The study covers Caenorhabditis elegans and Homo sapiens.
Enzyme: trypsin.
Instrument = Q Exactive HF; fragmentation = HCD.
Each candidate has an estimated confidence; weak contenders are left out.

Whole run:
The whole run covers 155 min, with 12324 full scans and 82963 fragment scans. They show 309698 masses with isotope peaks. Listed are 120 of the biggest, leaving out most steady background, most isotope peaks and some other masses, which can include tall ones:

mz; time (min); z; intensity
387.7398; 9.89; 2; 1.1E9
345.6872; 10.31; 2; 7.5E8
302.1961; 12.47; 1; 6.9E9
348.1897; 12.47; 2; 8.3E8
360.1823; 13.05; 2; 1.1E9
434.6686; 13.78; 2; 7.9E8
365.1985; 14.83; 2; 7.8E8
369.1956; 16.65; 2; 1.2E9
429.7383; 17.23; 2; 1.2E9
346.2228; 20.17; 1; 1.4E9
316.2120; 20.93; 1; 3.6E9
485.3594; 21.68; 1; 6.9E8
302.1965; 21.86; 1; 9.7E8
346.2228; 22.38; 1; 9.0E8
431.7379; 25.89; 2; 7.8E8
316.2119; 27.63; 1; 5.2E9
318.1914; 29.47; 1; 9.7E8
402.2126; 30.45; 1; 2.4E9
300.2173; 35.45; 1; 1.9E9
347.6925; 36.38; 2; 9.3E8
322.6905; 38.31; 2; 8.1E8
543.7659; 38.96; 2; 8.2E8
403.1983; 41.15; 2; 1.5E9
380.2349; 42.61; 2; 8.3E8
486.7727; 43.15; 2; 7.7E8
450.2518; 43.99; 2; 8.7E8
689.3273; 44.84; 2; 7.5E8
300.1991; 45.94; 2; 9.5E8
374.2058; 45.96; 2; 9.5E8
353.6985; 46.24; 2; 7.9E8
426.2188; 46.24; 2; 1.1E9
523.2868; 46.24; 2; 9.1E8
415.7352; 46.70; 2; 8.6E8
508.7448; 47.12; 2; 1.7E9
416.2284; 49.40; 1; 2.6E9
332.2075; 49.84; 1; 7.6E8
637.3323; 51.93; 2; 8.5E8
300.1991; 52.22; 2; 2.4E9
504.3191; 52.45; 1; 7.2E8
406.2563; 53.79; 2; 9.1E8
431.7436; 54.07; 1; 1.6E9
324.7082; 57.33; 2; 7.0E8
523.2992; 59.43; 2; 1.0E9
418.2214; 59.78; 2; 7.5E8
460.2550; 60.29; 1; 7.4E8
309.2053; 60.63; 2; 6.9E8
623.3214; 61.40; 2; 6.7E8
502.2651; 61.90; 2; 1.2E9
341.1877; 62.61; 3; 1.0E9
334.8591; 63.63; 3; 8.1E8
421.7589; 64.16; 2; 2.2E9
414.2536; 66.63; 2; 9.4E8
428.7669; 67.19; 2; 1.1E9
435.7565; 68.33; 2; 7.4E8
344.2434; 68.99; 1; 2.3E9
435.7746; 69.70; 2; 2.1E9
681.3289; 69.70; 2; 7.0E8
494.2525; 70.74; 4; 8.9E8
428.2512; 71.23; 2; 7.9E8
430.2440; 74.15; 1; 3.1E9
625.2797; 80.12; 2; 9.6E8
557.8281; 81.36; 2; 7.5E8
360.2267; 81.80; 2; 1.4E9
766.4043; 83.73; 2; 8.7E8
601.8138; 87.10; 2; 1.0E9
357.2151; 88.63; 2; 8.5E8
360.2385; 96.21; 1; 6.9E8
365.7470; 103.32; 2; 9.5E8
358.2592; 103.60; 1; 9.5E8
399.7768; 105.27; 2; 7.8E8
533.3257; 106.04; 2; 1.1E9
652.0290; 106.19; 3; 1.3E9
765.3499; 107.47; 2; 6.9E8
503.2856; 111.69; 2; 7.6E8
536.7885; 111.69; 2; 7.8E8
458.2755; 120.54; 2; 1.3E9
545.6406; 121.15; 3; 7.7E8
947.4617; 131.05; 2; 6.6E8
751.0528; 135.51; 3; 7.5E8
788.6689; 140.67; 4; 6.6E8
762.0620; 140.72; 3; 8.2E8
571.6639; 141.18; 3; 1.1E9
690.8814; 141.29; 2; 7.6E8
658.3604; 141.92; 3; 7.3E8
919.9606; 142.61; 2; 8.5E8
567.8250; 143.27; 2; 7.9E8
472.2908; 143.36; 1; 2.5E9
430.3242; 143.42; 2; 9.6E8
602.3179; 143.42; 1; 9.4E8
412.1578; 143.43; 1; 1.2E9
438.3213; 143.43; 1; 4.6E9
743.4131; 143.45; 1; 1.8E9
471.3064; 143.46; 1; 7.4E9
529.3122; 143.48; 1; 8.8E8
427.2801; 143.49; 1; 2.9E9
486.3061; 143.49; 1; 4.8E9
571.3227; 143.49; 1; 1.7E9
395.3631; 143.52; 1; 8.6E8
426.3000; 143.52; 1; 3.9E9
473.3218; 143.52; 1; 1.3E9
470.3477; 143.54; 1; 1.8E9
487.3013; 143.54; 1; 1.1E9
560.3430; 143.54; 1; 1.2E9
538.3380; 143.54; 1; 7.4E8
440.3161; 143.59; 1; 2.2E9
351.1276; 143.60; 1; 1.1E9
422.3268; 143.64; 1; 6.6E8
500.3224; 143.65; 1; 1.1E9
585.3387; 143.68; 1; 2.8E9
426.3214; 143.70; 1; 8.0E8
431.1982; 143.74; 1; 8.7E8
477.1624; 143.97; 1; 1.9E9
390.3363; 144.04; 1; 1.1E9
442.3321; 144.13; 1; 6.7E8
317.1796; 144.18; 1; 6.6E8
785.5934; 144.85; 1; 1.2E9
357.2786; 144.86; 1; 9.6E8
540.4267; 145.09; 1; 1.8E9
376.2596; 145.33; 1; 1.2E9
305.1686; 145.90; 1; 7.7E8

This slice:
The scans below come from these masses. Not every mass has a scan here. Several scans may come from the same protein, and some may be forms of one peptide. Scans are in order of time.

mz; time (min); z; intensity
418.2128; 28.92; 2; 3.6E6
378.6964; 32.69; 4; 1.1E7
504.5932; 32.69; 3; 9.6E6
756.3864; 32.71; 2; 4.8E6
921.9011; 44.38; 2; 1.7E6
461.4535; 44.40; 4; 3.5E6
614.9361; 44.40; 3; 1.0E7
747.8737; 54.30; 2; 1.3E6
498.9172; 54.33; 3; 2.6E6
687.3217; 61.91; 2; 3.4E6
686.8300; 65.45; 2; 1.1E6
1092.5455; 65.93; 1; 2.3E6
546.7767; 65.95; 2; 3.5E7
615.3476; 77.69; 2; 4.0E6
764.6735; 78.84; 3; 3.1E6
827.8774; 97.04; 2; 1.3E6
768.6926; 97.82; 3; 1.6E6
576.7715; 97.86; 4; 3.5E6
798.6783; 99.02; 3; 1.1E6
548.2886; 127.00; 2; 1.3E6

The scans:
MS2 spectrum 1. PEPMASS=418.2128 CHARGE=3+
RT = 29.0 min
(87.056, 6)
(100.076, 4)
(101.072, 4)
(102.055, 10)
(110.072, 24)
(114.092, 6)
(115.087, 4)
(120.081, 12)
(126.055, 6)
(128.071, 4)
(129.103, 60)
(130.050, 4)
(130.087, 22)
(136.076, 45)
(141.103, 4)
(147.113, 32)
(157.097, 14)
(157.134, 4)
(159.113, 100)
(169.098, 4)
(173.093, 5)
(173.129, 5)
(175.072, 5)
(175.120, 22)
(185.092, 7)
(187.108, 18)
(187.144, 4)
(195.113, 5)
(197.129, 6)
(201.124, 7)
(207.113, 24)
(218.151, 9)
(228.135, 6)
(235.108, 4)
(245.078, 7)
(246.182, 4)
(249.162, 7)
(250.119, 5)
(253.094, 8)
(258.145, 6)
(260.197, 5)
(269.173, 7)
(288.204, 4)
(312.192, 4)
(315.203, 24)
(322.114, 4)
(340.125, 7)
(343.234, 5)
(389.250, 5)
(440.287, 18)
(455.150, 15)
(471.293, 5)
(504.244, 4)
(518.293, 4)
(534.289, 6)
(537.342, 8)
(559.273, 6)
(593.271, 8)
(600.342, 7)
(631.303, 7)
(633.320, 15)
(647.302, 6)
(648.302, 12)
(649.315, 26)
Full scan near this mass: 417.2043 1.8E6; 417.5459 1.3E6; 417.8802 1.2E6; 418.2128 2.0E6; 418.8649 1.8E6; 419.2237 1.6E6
Assignments: 110.072 = H immonium; 129.103 = y1-H2O; 130.087 = y1-NH3; 147.113 = y1; 175.072 = a2; 246.182 = y2; 269.173 = y5++; 322.114 = b3-H2O; 340.125 = b3; 343.234 = y3; 440.287 = y4; 455.150 = b4; 537.342 = y5
Candidates, best first:
1. DSHDMKPPPVK at M+2: very high

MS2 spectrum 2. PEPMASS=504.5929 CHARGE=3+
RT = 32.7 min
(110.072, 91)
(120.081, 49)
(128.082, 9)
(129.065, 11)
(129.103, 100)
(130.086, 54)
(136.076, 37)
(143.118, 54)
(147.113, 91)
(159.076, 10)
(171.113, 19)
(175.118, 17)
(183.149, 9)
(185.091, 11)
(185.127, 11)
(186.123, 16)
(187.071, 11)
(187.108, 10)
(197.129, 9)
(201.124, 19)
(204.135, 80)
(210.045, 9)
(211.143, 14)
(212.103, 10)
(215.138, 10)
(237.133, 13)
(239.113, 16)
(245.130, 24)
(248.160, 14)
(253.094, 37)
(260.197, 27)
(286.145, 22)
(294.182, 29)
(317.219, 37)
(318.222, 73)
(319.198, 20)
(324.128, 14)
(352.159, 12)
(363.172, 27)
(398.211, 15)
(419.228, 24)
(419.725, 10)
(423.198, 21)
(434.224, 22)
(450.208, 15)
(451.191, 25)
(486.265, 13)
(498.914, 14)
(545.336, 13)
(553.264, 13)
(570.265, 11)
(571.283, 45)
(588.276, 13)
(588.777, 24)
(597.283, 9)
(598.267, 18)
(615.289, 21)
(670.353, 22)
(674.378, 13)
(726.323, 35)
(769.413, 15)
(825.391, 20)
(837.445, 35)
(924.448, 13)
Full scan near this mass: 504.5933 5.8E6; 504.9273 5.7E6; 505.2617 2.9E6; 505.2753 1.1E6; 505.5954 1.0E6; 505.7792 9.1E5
Assignments: 110.072 = H immonium; 120.081 = F immonium; 129.103 = y1-H2O; 130.086 = y1-NH3; 147.113 = y1; 159.076 = int(DA-CO); 187.071 = int(DA); 212.103 = b2-H2O; 237.133 = int(VH); 239.113 = int(TH); 248.160 = y2; 253.094 = int(HD); 286.145 = y5++; 319.198 = y3; 324.128 = int(HDA); 352.159 = int(VHD); 363.172 = b6-H2O++; 423.198 = int(VHDA); 434.224 = y4; 450.208 = b4-H2O; 451.191 = b4-NH3; 498.914 = p-NH3+++; 571.283 = y5; 588.777 = b10-NH3++; 597.283 = b10++; 598.267 = b5-NH3; 615.289 = b5; 670.353 = y6; 726.323 = b6-NH3; 769.413 = y7; 825.391 = b7-NH3; 924.448 = b8-NH3
Candidates, best first:
1. QTTHFQVVHDATK: very high

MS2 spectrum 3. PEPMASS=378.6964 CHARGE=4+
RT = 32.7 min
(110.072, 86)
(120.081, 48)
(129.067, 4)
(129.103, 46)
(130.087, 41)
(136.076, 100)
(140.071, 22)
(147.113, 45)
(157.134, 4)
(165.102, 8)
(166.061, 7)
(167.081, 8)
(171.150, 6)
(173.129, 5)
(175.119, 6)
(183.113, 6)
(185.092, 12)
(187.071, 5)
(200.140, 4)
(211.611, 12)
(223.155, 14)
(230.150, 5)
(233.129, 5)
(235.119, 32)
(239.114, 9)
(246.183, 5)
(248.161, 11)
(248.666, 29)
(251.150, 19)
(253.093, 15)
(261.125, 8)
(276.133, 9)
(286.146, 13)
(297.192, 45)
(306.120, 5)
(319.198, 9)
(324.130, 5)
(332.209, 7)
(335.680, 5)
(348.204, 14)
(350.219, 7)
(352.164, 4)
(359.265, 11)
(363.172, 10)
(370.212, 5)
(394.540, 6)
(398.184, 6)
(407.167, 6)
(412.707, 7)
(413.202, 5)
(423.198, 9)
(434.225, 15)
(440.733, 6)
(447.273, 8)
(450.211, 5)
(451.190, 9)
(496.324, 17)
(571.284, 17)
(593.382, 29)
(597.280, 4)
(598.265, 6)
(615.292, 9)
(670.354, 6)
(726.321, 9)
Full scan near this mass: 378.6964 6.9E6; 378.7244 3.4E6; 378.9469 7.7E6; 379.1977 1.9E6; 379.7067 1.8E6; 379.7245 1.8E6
The same neutral mass as scan 2, at another charge and at about the same time. Recurring here: scan 2's b5, y1, y2, y3, y4, y5, y5++ and y6.
Assignments: 110.072 = H immonium; 120.081 = F immonium; 129.103 = y1-H2O; 130.087 = y1-NH3; 147.113 = y1; 230.150 = y2-H2O; 248.161 = y2; 286.146 = y5++; 319.198 = y3; 324.130 = int(HDA); 335.680 = y6++; 352.164 = int(VHD); 363.172 = b6-H2O++; 394.540 = y10+++; 412.707 = b7-H2O++; 413.202 = b7-NH3++; 423.198 = int(VHDA); 434.225 = y4; 440.733 = y8-NH3++; 450.211 = b4-H2O; 451.190 = b4-NH3; 571.284 = y5; 598.265 = b5-NH3; 615.292 = b5; 670.354 = y6; 726.321 = b6-NH3
Candidates, best first:
1. QTTHFQVVHDATK: very high

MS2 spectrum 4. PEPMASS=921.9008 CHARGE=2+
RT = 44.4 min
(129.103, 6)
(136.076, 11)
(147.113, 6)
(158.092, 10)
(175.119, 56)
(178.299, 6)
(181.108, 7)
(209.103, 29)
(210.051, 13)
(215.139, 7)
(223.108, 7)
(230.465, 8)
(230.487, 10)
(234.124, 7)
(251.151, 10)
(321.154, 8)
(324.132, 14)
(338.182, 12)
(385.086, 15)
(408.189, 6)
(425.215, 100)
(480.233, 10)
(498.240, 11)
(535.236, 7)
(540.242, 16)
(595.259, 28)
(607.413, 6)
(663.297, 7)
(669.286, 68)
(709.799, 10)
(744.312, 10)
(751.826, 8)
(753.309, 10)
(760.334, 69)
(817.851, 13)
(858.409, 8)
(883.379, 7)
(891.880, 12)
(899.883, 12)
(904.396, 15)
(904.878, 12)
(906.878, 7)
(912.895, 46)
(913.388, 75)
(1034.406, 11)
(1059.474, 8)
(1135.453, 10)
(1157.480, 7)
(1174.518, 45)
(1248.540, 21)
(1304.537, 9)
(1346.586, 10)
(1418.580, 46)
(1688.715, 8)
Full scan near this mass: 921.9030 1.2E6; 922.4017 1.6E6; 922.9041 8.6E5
Assignments: 136.076 = Y immonium; 158.092 = y1-NH3; 175.119 = y1; 181.108 = a2; 209.103 = b2; 215.139 = int(IT); 321.154 = y2-NH3; 324.132 = b3; 338.182 = y2; 408.189 = y3-NH3; 425.215 = y3; 480.233 = b4; 540.242 = y4; 595.259 = b5; 669.286 = y5; 709.799 = b12++; 744.312 = b13-H2O++; 751.826 = y12-NH3++; 753.309 = b13++; 760.334 = y12++; 817.851 = y13++; 912.895 = p-H2O++; 913.388 = p-NH3++; 1034.406 = y8; 1135.453 = y9; 1157.480 = b10-NH3; 1174.518 = b10; 1248.540 = y10; 1418.580 = b12; 1688.715 = y14-NH3
Candidates, best first:
1. HADRDITSYDEDSYR: very high

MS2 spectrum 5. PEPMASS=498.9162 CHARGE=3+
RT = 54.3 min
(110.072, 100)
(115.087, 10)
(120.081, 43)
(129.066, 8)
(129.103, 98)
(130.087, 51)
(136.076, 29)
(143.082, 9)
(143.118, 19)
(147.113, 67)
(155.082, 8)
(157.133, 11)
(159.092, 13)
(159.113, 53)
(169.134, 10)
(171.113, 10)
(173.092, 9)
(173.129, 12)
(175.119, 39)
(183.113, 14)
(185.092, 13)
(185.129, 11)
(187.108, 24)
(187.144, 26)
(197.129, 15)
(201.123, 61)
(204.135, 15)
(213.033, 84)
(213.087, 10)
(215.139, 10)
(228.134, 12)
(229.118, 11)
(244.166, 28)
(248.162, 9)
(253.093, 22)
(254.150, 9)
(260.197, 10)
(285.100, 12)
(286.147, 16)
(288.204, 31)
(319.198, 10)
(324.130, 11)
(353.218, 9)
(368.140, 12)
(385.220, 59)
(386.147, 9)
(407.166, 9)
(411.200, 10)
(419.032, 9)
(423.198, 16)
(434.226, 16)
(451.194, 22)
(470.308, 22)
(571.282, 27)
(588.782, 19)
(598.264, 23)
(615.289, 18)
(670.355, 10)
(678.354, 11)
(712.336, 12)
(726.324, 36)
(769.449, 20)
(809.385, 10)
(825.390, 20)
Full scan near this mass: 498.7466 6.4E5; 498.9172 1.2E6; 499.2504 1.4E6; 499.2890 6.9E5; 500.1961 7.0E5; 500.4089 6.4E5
Compared with scan 3, this peptide measures about 17.03 Da lighter. Recurring here: scan 3's y1, y2, y3, y4, y5, y5++ and y6. Moved by the same mass: scan 3's b5 to 598.264.
Assignments: 110.072 = H immonium; 120.081 = F immonium; 129.103 = y1-H2O; 130.087 = y1-NH3; 147.113 = y1; 185.092 = a2; 213.087 = b2; 248.162 = y2; 286.147 = y5++; 319.198 = y3; 324.130 = int(HDA); 385.220 = y7++; 423.198 = a4; 434.226 = y4; 451.194 = b4; 571.282 = y5; 588.782 = b10++; 598.264 = b5; 615.289 = b11-H2O++; 670.355 = y6; 726.324 = b6; 825.390 = b7
Candidates, best first:
1. [Gln->pyro-Glu]-QTTHFQVVHDATK: very high

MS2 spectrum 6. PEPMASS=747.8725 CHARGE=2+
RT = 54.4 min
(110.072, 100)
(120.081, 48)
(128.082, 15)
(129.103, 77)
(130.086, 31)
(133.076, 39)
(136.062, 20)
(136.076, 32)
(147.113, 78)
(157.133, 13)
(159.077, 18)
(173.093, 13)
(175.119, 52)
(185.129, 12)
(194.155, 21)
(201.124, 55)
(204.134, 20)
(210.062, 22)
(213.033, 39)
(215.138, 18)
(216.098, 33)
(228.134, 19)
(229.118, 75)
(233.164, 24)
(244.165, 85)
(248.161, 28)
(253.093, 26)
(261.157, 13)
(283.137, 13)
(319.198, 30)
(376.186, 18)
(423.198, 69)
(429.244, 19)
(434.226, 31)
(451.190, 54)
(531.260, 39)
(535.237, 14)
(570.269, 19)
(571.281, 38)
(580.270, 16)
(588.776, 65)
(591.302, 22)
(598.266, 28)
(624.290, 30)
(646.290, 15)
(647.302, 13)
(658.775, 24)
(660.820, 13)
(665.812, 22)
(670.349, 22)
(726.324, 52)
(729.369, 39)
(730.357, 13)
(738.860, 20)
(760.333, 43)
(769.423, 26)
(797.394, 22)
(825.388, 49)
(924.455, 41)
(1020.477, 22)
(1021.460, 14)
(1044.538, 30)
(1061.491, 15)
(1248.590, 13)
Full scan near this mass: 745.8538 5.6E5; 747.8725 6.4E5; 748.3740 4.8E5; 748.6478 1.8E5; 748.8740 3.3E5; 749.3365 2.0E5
The same neutral mass as scan 5, in a different charge state and at about the same time. The peaks in common include that scan's b7, b10++, y1, y2, y3, y4, y5 and y6.
Assignments: 110.072 = H immonium; 120.081 = F immonium; 129.103 = y1-H2O; 130.086 = y1-NH3; 147.113 = y1; 173.093 = int(AT); 228.134 = int(QV); 248.161 = y2; 253.093 = int(HD); 319.198 = y3; 423.198 = a4; 434.226 = y4; 451.190 = b4; 531.260 = b9++; 570.269 = a5; 571.281 = y5; 580.270 = b10-NH3++; 588.776 = b10++; 591.302 = y10++; 598.266 = b5; 624.290 = b11++; 665.812 = b12-H2O++; 670.349 = y6; 726.324 = b6; 738.860 = p-H2O++; 769.423 = y7; 797.394 = a7; 825.388 = b7; 924.455 = b8; 1044.538 = y9
Candidates, best first:
1. [Gln->pyro-Glu]-QTTHFQVVHDATK: very high

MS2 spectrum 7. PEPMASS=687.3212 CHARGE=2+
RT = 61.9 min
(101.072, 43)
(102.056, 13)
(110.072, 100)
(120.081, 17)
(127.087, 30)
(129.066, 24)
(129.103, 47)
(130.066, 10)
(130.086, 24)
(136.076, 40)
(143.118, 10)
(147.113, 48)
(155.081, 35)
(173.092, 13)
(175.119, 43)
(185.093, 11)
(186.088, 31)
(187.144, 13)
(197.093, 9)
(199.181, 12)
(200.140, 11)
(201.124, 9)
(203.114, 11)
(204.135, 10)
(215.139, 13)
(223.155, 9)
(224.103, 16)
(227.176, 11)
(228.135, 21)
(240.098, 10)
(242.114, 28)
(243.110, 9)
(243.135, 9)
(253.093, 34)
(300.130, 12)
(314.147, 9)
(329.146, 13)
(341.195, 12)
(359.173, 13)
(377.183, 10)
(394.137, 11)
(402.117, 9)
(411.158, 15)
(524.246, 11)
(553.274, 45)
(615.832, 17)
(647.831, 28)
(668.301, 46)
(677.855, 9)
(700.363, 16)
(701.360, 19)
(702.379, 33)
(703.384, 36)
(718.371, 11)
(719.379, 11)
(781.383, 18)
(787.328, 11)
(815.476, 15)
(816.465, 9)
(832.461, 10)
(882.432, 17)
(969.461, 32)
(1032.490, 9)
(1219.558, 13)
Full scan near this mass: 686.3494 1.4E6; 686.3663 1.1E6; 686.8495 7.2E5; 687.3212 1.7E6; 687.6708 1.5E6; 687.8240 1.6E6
Assignments: 127.087 = a2; 136.076 = Y immonium; 155.081 = b2; 175.119 = y1; 224.103 = b3-H2O; 242.114 = b3; 553.274 = y5; 668.301 = y6; 781.383 = y7; 882.432 = y8; 969.461 = y9; 1219.558 = y11
Candidates, best first:
1. GPSYSTIN[Deamidated]GYTGR: very high

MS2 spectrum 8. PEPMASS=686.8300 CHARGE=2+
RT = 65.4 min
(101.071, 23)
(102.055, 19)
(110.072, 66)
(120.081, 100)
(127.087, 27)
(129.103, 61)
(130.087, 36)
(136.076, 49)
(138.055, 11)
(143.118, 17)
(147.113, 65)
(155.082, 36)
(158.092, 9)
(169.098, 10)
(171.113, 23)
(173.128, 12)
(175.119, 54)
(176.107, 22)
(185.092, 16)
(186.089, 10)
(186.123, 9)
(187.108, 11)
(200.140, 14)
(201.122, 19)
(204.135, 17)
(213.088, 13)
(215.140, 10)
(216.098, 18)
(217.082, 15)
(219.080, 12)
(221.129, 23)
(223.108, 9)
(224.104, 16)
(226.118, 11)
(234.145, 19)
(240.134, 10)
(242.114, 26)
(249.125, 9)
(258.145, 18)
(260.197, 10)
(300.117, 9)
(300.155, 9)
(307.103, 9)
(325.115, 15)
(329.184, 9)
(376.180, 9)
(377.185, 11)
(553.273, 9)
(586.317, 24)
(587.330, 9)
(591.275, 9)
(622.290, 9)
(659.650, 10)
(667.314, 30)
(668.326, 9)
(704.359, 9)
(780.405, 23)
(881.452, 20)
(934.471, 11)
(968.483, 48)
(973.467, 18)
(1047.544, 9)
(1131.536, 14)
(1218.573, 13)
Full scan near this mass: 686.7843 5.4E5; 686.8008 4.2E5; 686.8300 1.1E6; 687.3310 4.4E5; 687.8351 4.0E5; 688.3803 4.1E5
Against scan 7, this peptide measures about 0.98 Da lighter. Recurring here: that scan's b2, b3, y1 and y5. Shifted by that mass: that scan's y6 to 667.314, y7 to 780.405, y8 to 881.452, y9 to 968.483, y11 to 1218.573.
Assignments: 127.087 = a2; 136.076 = Y immonium; 155.082 = b2; 158.092 = y1-NH3; 175.119 = y1; 224.104 = b3-H2O; 242.114 = b3; 329.184 = int(TIN); 553.273 = y5; 667.314 = y6; 780.405 = y7; 881.452 = y8; 968.483 = y9; 1131.536 = y10; 1218.573 = y11
Candidates, best first:
1. GPSYSTINGYTGR: very high

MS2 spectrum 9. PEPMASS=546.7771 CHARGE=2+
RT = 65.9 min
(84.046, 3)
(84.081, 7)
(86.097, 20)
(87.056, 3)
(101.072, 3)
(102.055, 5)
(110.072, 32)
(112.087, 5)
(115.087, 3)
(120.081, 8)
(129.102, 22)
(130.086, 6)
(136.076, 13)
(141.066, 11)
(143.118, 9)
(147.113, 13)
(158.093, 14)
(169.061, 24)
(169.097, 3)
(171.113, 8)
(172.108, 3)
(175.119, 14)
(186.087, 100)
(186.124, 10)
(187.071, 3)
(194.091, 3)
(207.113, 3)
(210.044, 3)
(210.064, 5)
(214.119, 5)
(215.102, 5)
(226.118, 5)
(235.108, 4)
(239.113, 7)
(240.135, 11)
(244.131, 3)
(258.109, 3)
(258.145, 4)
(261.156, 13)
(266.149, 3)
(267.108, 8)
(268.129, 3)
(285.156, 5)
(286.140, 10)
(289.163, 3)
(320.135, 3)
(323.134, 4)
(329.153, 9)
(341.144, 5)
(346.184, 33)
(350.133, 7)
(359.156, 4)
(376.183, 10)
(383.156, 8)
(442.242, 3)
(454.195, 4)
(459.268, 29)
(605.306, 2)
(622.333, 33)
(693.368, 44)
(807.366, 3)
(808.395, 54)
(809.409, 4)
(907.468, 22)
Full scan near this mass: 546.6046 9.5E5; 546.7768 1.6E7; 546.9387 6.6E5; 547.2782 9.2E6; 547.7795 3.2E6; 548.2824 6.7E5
Assignments: 86.097 = L/I immonium; 87.056 = N immonium; 112.087 = R-NH3 immonium; 136.076 = Y immonium; 143.118 = int(LG-CO); 158.093 = a2; 169.061 = b2-NH3; 171.113 = int(LG); 175.119 = y1; 186.087 = b2; 186.124 = int(NV-CO); 187.071 = int(DA); 207.113 = int(AY-CO); 214.119 = int(NV); 215.102 = int(VD); 235.108 = int(AY); 268.129 = b3-NH3; 285.156 = b3; 286.140 = int(VDA); 289.163 = y3; 329.153 = y4-NH3; 346.184 = y4; 350.133 = int(DAY); 383.156 = b4-NH3; 442.242 = y5-NH3; 454.195 = b5-NH3; 459.268 = y5; 605.306 = y6-NH3; 622.333 = y6; 693.368 = y7; 808.395 = y8; 907.468 = y9
Candidates, best first:
1. ANVDAYLGGGR: very high

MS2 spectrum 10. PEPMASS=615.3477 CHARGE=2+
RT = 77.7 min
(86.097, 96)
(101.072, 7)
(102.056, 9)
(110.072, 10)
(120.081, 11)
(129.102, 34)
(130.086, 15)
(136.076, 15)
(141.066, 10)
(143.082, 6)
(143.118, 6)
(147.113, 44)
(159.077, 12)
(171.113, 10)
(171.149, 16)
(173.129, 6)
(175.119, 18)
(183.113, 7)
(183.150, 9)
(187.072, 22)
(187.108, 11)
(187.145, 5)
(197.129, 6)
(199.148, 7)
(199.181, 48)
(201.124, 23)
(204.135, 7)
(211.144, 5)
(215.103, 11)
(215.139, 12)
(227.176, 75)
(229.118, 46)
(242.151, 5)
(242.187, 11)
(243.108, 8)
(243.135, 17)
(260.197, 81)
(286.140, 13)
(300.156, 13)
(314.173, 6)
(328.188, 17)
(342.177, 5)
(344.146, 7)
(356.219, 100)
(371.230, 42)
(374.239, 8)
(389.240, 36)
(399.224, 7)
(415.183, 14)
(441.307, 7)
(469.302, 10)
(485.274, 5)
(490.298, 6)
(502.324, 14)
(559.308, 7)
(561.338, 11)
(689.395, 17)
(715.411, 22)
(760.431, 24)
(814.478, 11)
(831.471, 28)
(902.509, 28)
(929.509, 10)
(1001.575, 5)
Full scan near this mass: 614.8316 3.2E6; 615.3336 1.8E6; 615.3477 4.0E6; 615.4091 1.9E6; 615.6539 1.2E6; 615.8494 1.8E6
Assignments: 86.097 = L/I immonium; 101.072 = Q immonium; 175.119 = y1; 201.124 = a2; 229.118 = b2; 242.151 = int(VAA); 286.140 = int(DVA); 328.188 = b3; 342.177 = int(AAAQ); 371.230 = a4; 399.224 = b4; 490.298 = y4; 561.338 = y5; 689.395 = y6; 760.431 = y7; 831.471 = y8; 902.509 = y9; 1001.575 = y10
Candidates, best first:
1. LDVAAAQATTIR: very high
Probable second peptide in the scan: ADLDVVNQNIK, charge 2, m/z 614.83; its peaks: 147.113 = y1; 187.072 = b2; 260.197 = y2; 300.156 = b3; 374.239 = y3; 415.183 = b4; 715.411 = y6; 814.478 = y7; 929.509 = y8

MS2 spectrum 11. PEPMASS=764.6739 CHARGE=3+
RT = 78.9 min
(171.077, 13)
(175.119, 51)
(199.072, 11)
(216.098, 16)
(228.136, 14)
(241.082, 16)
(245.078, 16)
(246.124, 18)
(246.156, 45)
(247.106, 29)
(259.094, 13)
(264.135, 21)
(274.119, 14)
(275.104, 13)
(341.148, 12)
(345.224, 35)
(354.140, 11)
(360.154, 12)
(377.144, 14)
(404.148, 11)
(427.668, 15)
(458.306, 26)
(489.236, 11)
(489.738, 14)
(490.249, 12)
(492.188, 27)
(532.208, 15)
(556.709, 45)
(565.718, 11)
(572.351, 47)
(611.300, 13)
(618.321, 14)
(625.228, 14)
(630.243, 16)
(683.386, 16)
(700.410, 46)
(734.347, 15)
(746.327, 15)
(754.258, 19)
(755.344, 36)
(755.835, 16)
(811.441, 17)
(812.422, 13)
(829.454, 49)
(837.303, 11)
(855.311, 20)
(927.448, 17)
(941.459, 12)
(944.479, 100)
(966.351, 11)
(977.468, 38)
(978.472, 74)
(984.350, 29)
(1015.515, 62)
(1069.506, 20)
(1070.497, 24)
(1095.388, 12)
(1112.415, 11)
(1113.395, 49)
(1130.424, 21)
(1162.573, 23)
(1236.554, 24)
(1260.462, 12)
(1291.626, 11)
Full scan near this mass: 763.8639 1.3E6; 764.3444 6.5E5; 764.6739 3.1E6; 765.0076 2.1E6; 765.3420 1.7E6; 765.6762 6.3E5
Assignments: 175.119 = y1; 199.072 = b2-NH3; 216.098 = b2; 228.136 = int(NL); 241.082 = int(EE-H2O); 245.078 = int(DE); 246.156 = y2; 259.094 = int(EE); 345.224 = y3; 354.140 = int(SHE); 377.144 = b7-H2O++; 427.668 = b8-H2O++; 458.306 = y4; 492.188 = b9-H2O++; 556.709 = b10-H2O++; 565.718 = b10++; 572.351 = y5; 630.243 = b11-H2O++; 683.386 = y6-NH3; 700.410 = y6; 754.258 = b7-NH3; 811.441 = y7-H2O; 812.422 = y7-NH3; 829.454 = y7; 855.311 = b8-NH3; 927.448 = y8-NH3; 944.479 = y8; 984.350 = b9-NH3; 1015.515 = y9; 1112.415 = b10-H2O; 1113.395 = b10-NH3; 1130.424 = b10; 1260.462 = b11-NH3; 1291.626 = y11
Candidates, best first:
1. QSSDSHETEEFADEQNLVAR: very high

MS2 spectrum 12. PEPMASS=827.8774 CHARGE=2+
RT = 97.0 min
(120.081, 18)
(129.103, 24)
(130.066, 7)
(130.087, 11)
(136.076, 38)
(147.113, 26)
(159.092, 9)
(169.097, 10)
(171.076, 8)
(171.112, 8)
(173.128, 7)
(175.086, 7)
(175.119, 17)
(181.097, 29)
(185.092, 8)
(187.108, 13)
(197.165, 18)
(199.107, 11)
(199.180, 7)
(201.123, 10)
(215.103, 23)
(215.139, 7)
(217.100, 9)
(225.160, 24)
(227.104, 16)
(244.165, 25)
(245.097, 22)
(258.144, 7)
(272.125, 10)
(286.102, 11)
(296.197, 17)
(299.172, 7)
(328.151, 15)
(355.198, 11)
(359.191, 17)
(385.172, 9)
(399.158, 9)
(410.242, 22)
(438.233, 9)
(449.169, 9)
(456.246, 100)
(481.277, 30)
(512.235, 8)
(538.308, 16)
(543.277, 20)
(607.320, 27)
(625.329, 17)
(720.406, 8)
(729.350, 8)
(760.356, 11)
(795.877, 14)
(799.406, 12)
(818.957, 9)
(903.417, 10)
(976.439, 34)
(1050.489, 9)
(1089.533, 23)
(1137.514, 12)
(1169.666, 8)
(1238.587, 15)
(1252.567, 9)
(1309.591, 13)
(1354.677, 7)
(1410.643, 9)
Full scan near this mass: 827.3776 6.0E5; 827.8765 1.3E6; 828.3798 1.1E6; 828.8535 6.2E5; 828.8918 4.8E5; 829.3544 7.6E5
Assignments: 120.081 = F immonium; 129.103 = y1-H2O; 130.087 = y1-NH3; 147.113 = y1; 159.092 = W immonium; 181.097 = b2-CH4SO; 217.100 = a2; 245.097 = b2; 359.191 = y3; 438.233 = y4-H2O; 456.246 = y4; 543.277 = y5; 729.350 = y6; 795.877 = p-CH4SO++; 903.417 = y8; 1050.489 = y9; 1137.514 = y10; 1238.587 = y11; 1309.591 = y12; 1410.643 = y13
Candidates, best first:
1. M[Oxidation]PTATSFSSWSPPDK: very high

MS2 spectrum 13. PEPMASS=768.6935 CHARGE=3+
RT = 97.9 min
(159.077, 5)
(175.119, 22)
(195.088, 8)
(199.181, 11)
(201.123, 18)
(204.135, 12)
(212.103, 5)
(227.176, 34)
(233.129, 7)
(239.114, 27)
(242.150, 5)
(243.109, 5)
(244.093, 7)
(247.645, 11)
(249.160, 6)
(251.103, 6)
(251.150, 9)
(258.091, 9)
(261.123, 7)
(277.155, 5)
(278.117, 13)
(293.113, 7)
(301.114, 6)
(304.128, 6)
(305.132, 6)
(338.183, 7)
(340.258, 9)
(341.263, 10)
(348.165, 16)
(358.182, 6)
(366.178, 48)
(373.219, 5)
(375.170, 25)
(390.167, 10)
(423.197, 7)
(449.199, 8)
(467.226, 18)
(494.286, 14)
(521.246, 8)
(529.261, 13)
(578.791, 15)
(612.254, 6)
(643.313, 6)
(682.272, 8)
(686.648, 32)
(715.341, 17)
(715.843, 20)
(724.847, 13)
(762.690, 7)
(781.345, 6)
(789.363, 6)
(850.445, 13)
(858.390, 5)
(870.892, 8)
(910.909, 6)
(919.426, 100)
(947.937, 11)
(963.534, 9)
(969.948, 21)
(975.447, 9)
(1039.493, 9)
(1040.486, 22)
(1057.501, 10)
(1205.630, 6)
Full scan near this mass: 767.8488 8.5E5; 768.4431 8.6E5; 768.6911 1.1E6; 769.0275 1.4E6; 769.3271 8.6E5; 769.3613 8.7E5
Assignments: 175.119 = y1; 201.123 = a2; 233.129 = int(PY-CO); 239.114 = int(HT); 247.645 = y3++; 251.150 = int(IH); 261.123 = int(PY); 293.113 = int(YE); 338.183 = y2; 348.165 = b3-H2O; 366.178 = b3; 390.167 = int(PYE); 467.226 = b4; 494.286 = y3; 529.261 = y8++; 578.791 = y9++; 643.313 = y10++; 682.272 = int(PYEYE); 715.843 = y11-H2O++; 724.847 = y11++; 762.690 = p-H2O+++; 781.345 = int(PYEYEV); 789.363 = y12++; 870.892 = y13++; 910.909 = y14-NH3++; 919.426 = y14++; 969.948 = y15++; 1039.493 = y8-H2O; 1040.486 = y8-NH3; 1057.501 = y8
Candidates, best first:
1. DIHTPYEYEVPSTYDRYR: very high

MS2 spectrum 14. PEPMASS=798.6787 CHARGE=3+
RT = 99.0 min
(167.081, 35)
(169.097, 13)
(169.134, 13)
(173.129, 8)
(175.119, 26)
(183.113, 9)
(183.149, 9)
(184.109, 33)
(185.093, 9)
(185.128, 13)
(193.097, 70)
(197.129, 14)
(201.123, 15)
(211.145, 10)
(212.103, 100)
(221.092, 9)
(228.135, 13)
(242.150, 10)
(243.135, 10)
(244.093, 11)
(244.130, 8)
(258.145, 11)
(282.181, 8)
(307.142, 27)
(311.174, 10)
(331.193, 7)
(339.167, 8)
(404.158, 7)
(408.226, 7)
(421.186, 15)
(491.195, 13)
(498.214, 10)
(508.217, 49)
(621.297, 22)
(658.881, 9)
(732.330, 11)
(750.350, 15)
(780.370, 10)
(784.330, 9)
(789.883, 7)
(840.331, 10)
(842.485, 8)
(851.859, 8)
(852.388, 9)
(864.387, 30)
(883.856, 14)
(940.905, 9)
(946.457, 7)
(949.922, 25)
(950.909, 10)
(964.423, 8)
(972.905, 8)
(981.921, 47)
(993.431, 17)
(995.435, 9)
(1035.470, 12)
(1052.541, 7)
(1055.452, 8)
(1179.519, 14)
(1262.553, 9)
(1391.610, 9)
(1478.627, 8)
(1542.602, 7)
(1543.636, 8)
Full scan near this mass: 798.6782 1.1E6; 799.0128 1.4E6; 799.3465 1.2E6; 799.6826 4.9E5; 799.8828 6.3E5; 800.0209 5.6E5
Assignments: 193.097 = a2; 221.092 = b2; 307.142 = y2; 404.158 = y3-NH3; 408.226 = int(PNPV); 421.186 = y3; 491.195 = y4-NH3; 508.217 = y4; 621.297 = y5; 732.330 = y6-H2O; 750.350 = y6; 840.331 = y13++; 851.859 = y14-CH4SO++; 852.388 = b8; 864.387 = y7; 883.856 = y14++; 949.922 = y16-CH4SO++; 972.905 = y16-H2O++; 981.921 = y16++; 993.431 = y8; 1179.519 = y9; 1478.627 = y12-CH4SO; 1542.602 = y12
Candidates, best first:
1. GYPNPVSHSEM[Oxidation]WENELSNC[Carbamidomethyl]K: very high

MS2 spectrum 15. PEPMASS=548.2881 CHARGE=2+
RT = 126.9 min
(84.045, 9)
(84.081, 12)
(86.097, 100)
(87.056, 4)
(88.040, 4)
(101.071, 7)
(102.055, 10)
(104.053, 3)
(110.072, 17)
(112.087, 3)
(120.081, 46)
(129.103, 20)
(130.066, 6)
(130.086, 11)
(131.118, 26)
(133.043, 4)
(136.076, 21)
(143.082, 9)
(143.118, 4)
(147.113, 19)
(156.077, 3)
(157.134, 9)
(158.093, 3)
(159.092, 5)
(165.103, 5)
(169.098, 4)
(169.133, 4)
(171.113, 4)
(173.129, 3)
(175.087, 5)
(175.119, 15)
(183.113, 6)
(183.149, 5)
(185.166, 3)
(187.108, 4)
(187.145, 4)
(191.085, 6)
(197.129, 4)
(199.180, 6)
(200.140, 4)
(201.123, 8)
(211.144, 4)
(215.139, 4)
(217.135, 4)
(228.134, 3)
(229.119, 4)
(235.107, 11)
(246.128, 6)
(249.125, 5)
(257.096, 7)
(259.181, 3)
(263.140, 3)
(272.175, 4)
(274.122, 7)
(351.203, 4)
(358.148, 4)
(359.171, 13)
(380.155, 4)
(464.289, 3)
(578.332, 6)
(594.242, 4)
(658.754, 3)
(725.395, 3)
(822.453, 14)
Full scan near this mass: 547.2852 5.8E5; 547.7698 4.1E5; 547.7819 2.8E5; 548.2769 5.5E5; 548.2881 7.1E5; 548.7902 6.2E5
Assignments: 84.081 = K-NH3 immonium; 86.097 = L/I immonium; 87.056 = N immonium; 120.081 = F immonium; 129.103 = y1-H2O; 130.086 = y1-NH3; 133.043 = C(cam) immonium; 147.113 = y1; 246.128 = a2; 274.122 = b2; 351.203 = y3; 359.171 = int(PFN); 464.289 = y4; 578.332 = y5; 725.395 = y6; 822.453 = y7
Candidates, best first:
1. LC[Carbamidomethyl]PFNIGFK: very high

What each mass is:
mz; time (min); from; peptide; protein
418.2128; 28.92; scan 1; DSHDMKPPPVK at M+2; cec-5
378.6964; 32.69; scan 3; QTTHFQVVHDATK; cec-5
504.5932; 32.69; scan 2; QTTHFQVVHDATK; cec-5
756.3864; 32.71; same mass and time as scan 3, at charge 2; QTTHFQVVHDATK; cec-5
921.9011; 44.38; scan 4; HADRDITSYDEDSYR; Aggrecan core protein (Q8MXJ1)
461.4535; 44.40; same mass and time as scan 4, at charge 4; HADRDITSYDEDSYR; Aggrecan core protein (Q8MXJ1)
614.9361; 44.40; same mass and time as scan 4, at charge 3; HADRDITSYDEDSYR; Aggrecan core protein (Q8MXJ1)
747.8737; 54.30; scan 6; [Gln->pyro-Glu]-QTTHFQVVHDATK; cec-5
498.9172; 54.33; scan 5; [Gln->pyro-Glu]-QTTHFQVVHDATK; cec-5
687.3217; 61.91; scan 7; GPSYSTIN[Deamidated]GYTGR; a variant or close relative of Aggrecan core protein (Q8MXJ1)
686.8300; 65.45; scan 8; GPSYSTINGYTGR; a variant or close relative of Aggrecan core protein (Q8MXJ1)
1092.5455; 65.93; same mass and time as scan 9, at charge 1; ANVDAYLGGGR; Aggrecan core protein (Q8MXJ1)
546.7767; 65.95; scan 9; ANVDAYLGGGR; Aggrecan core protein (Q8MXJ1)
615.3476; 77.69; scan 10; LDVAAAQATTIR; F59G1.3
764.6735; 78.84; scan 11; QSSDSHETEEFADEQNLVAR; F59G1.3
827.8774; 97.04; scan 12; M[Oxidation]PTATSFSSWSPPDK; Aggrecan core protein (Q8MXJ1)
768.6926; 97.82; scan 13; DIHTPYEYEVPSTYDRYR; Aggrecan core protein (Q8MXJ1)
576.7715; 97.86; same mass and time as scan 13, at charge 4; DIHTPYEYEVPSTYDRYR; Aggrecan core protein (Q8MXJ1)
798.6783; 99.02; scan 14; GYPNPVSHSEM[Oxidation]WENELSNC[Carbamidomethyl]K; cec-5
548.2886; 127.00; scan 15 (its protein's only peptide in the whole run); LC[Carbamidomethyl]PFNIGFK; Phosphoprotein (O45548) (rests on one peptide)

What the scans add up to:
- Scans 1, 2, 3, 5, 6 and 14: 3 peptides of Chromo domain-containing protein (cec-5, Q19973). These scans cover residues 20-32, 140-159 and 167-177 of its 374 residues.
- Scans 4, 7, 8, 9, 12 and 13: 5 peptides of Aggrecan core protein (CELE_T23E7.2, Q8MXJ1) or of its close relatives.
- Scans 10 and 11: 2 peptides of Vacuolar protein sorting-associated protein 35 (F59G1.3, A1X3T7). These scans cover residues 496-515 and 805-816 of its 826 residues.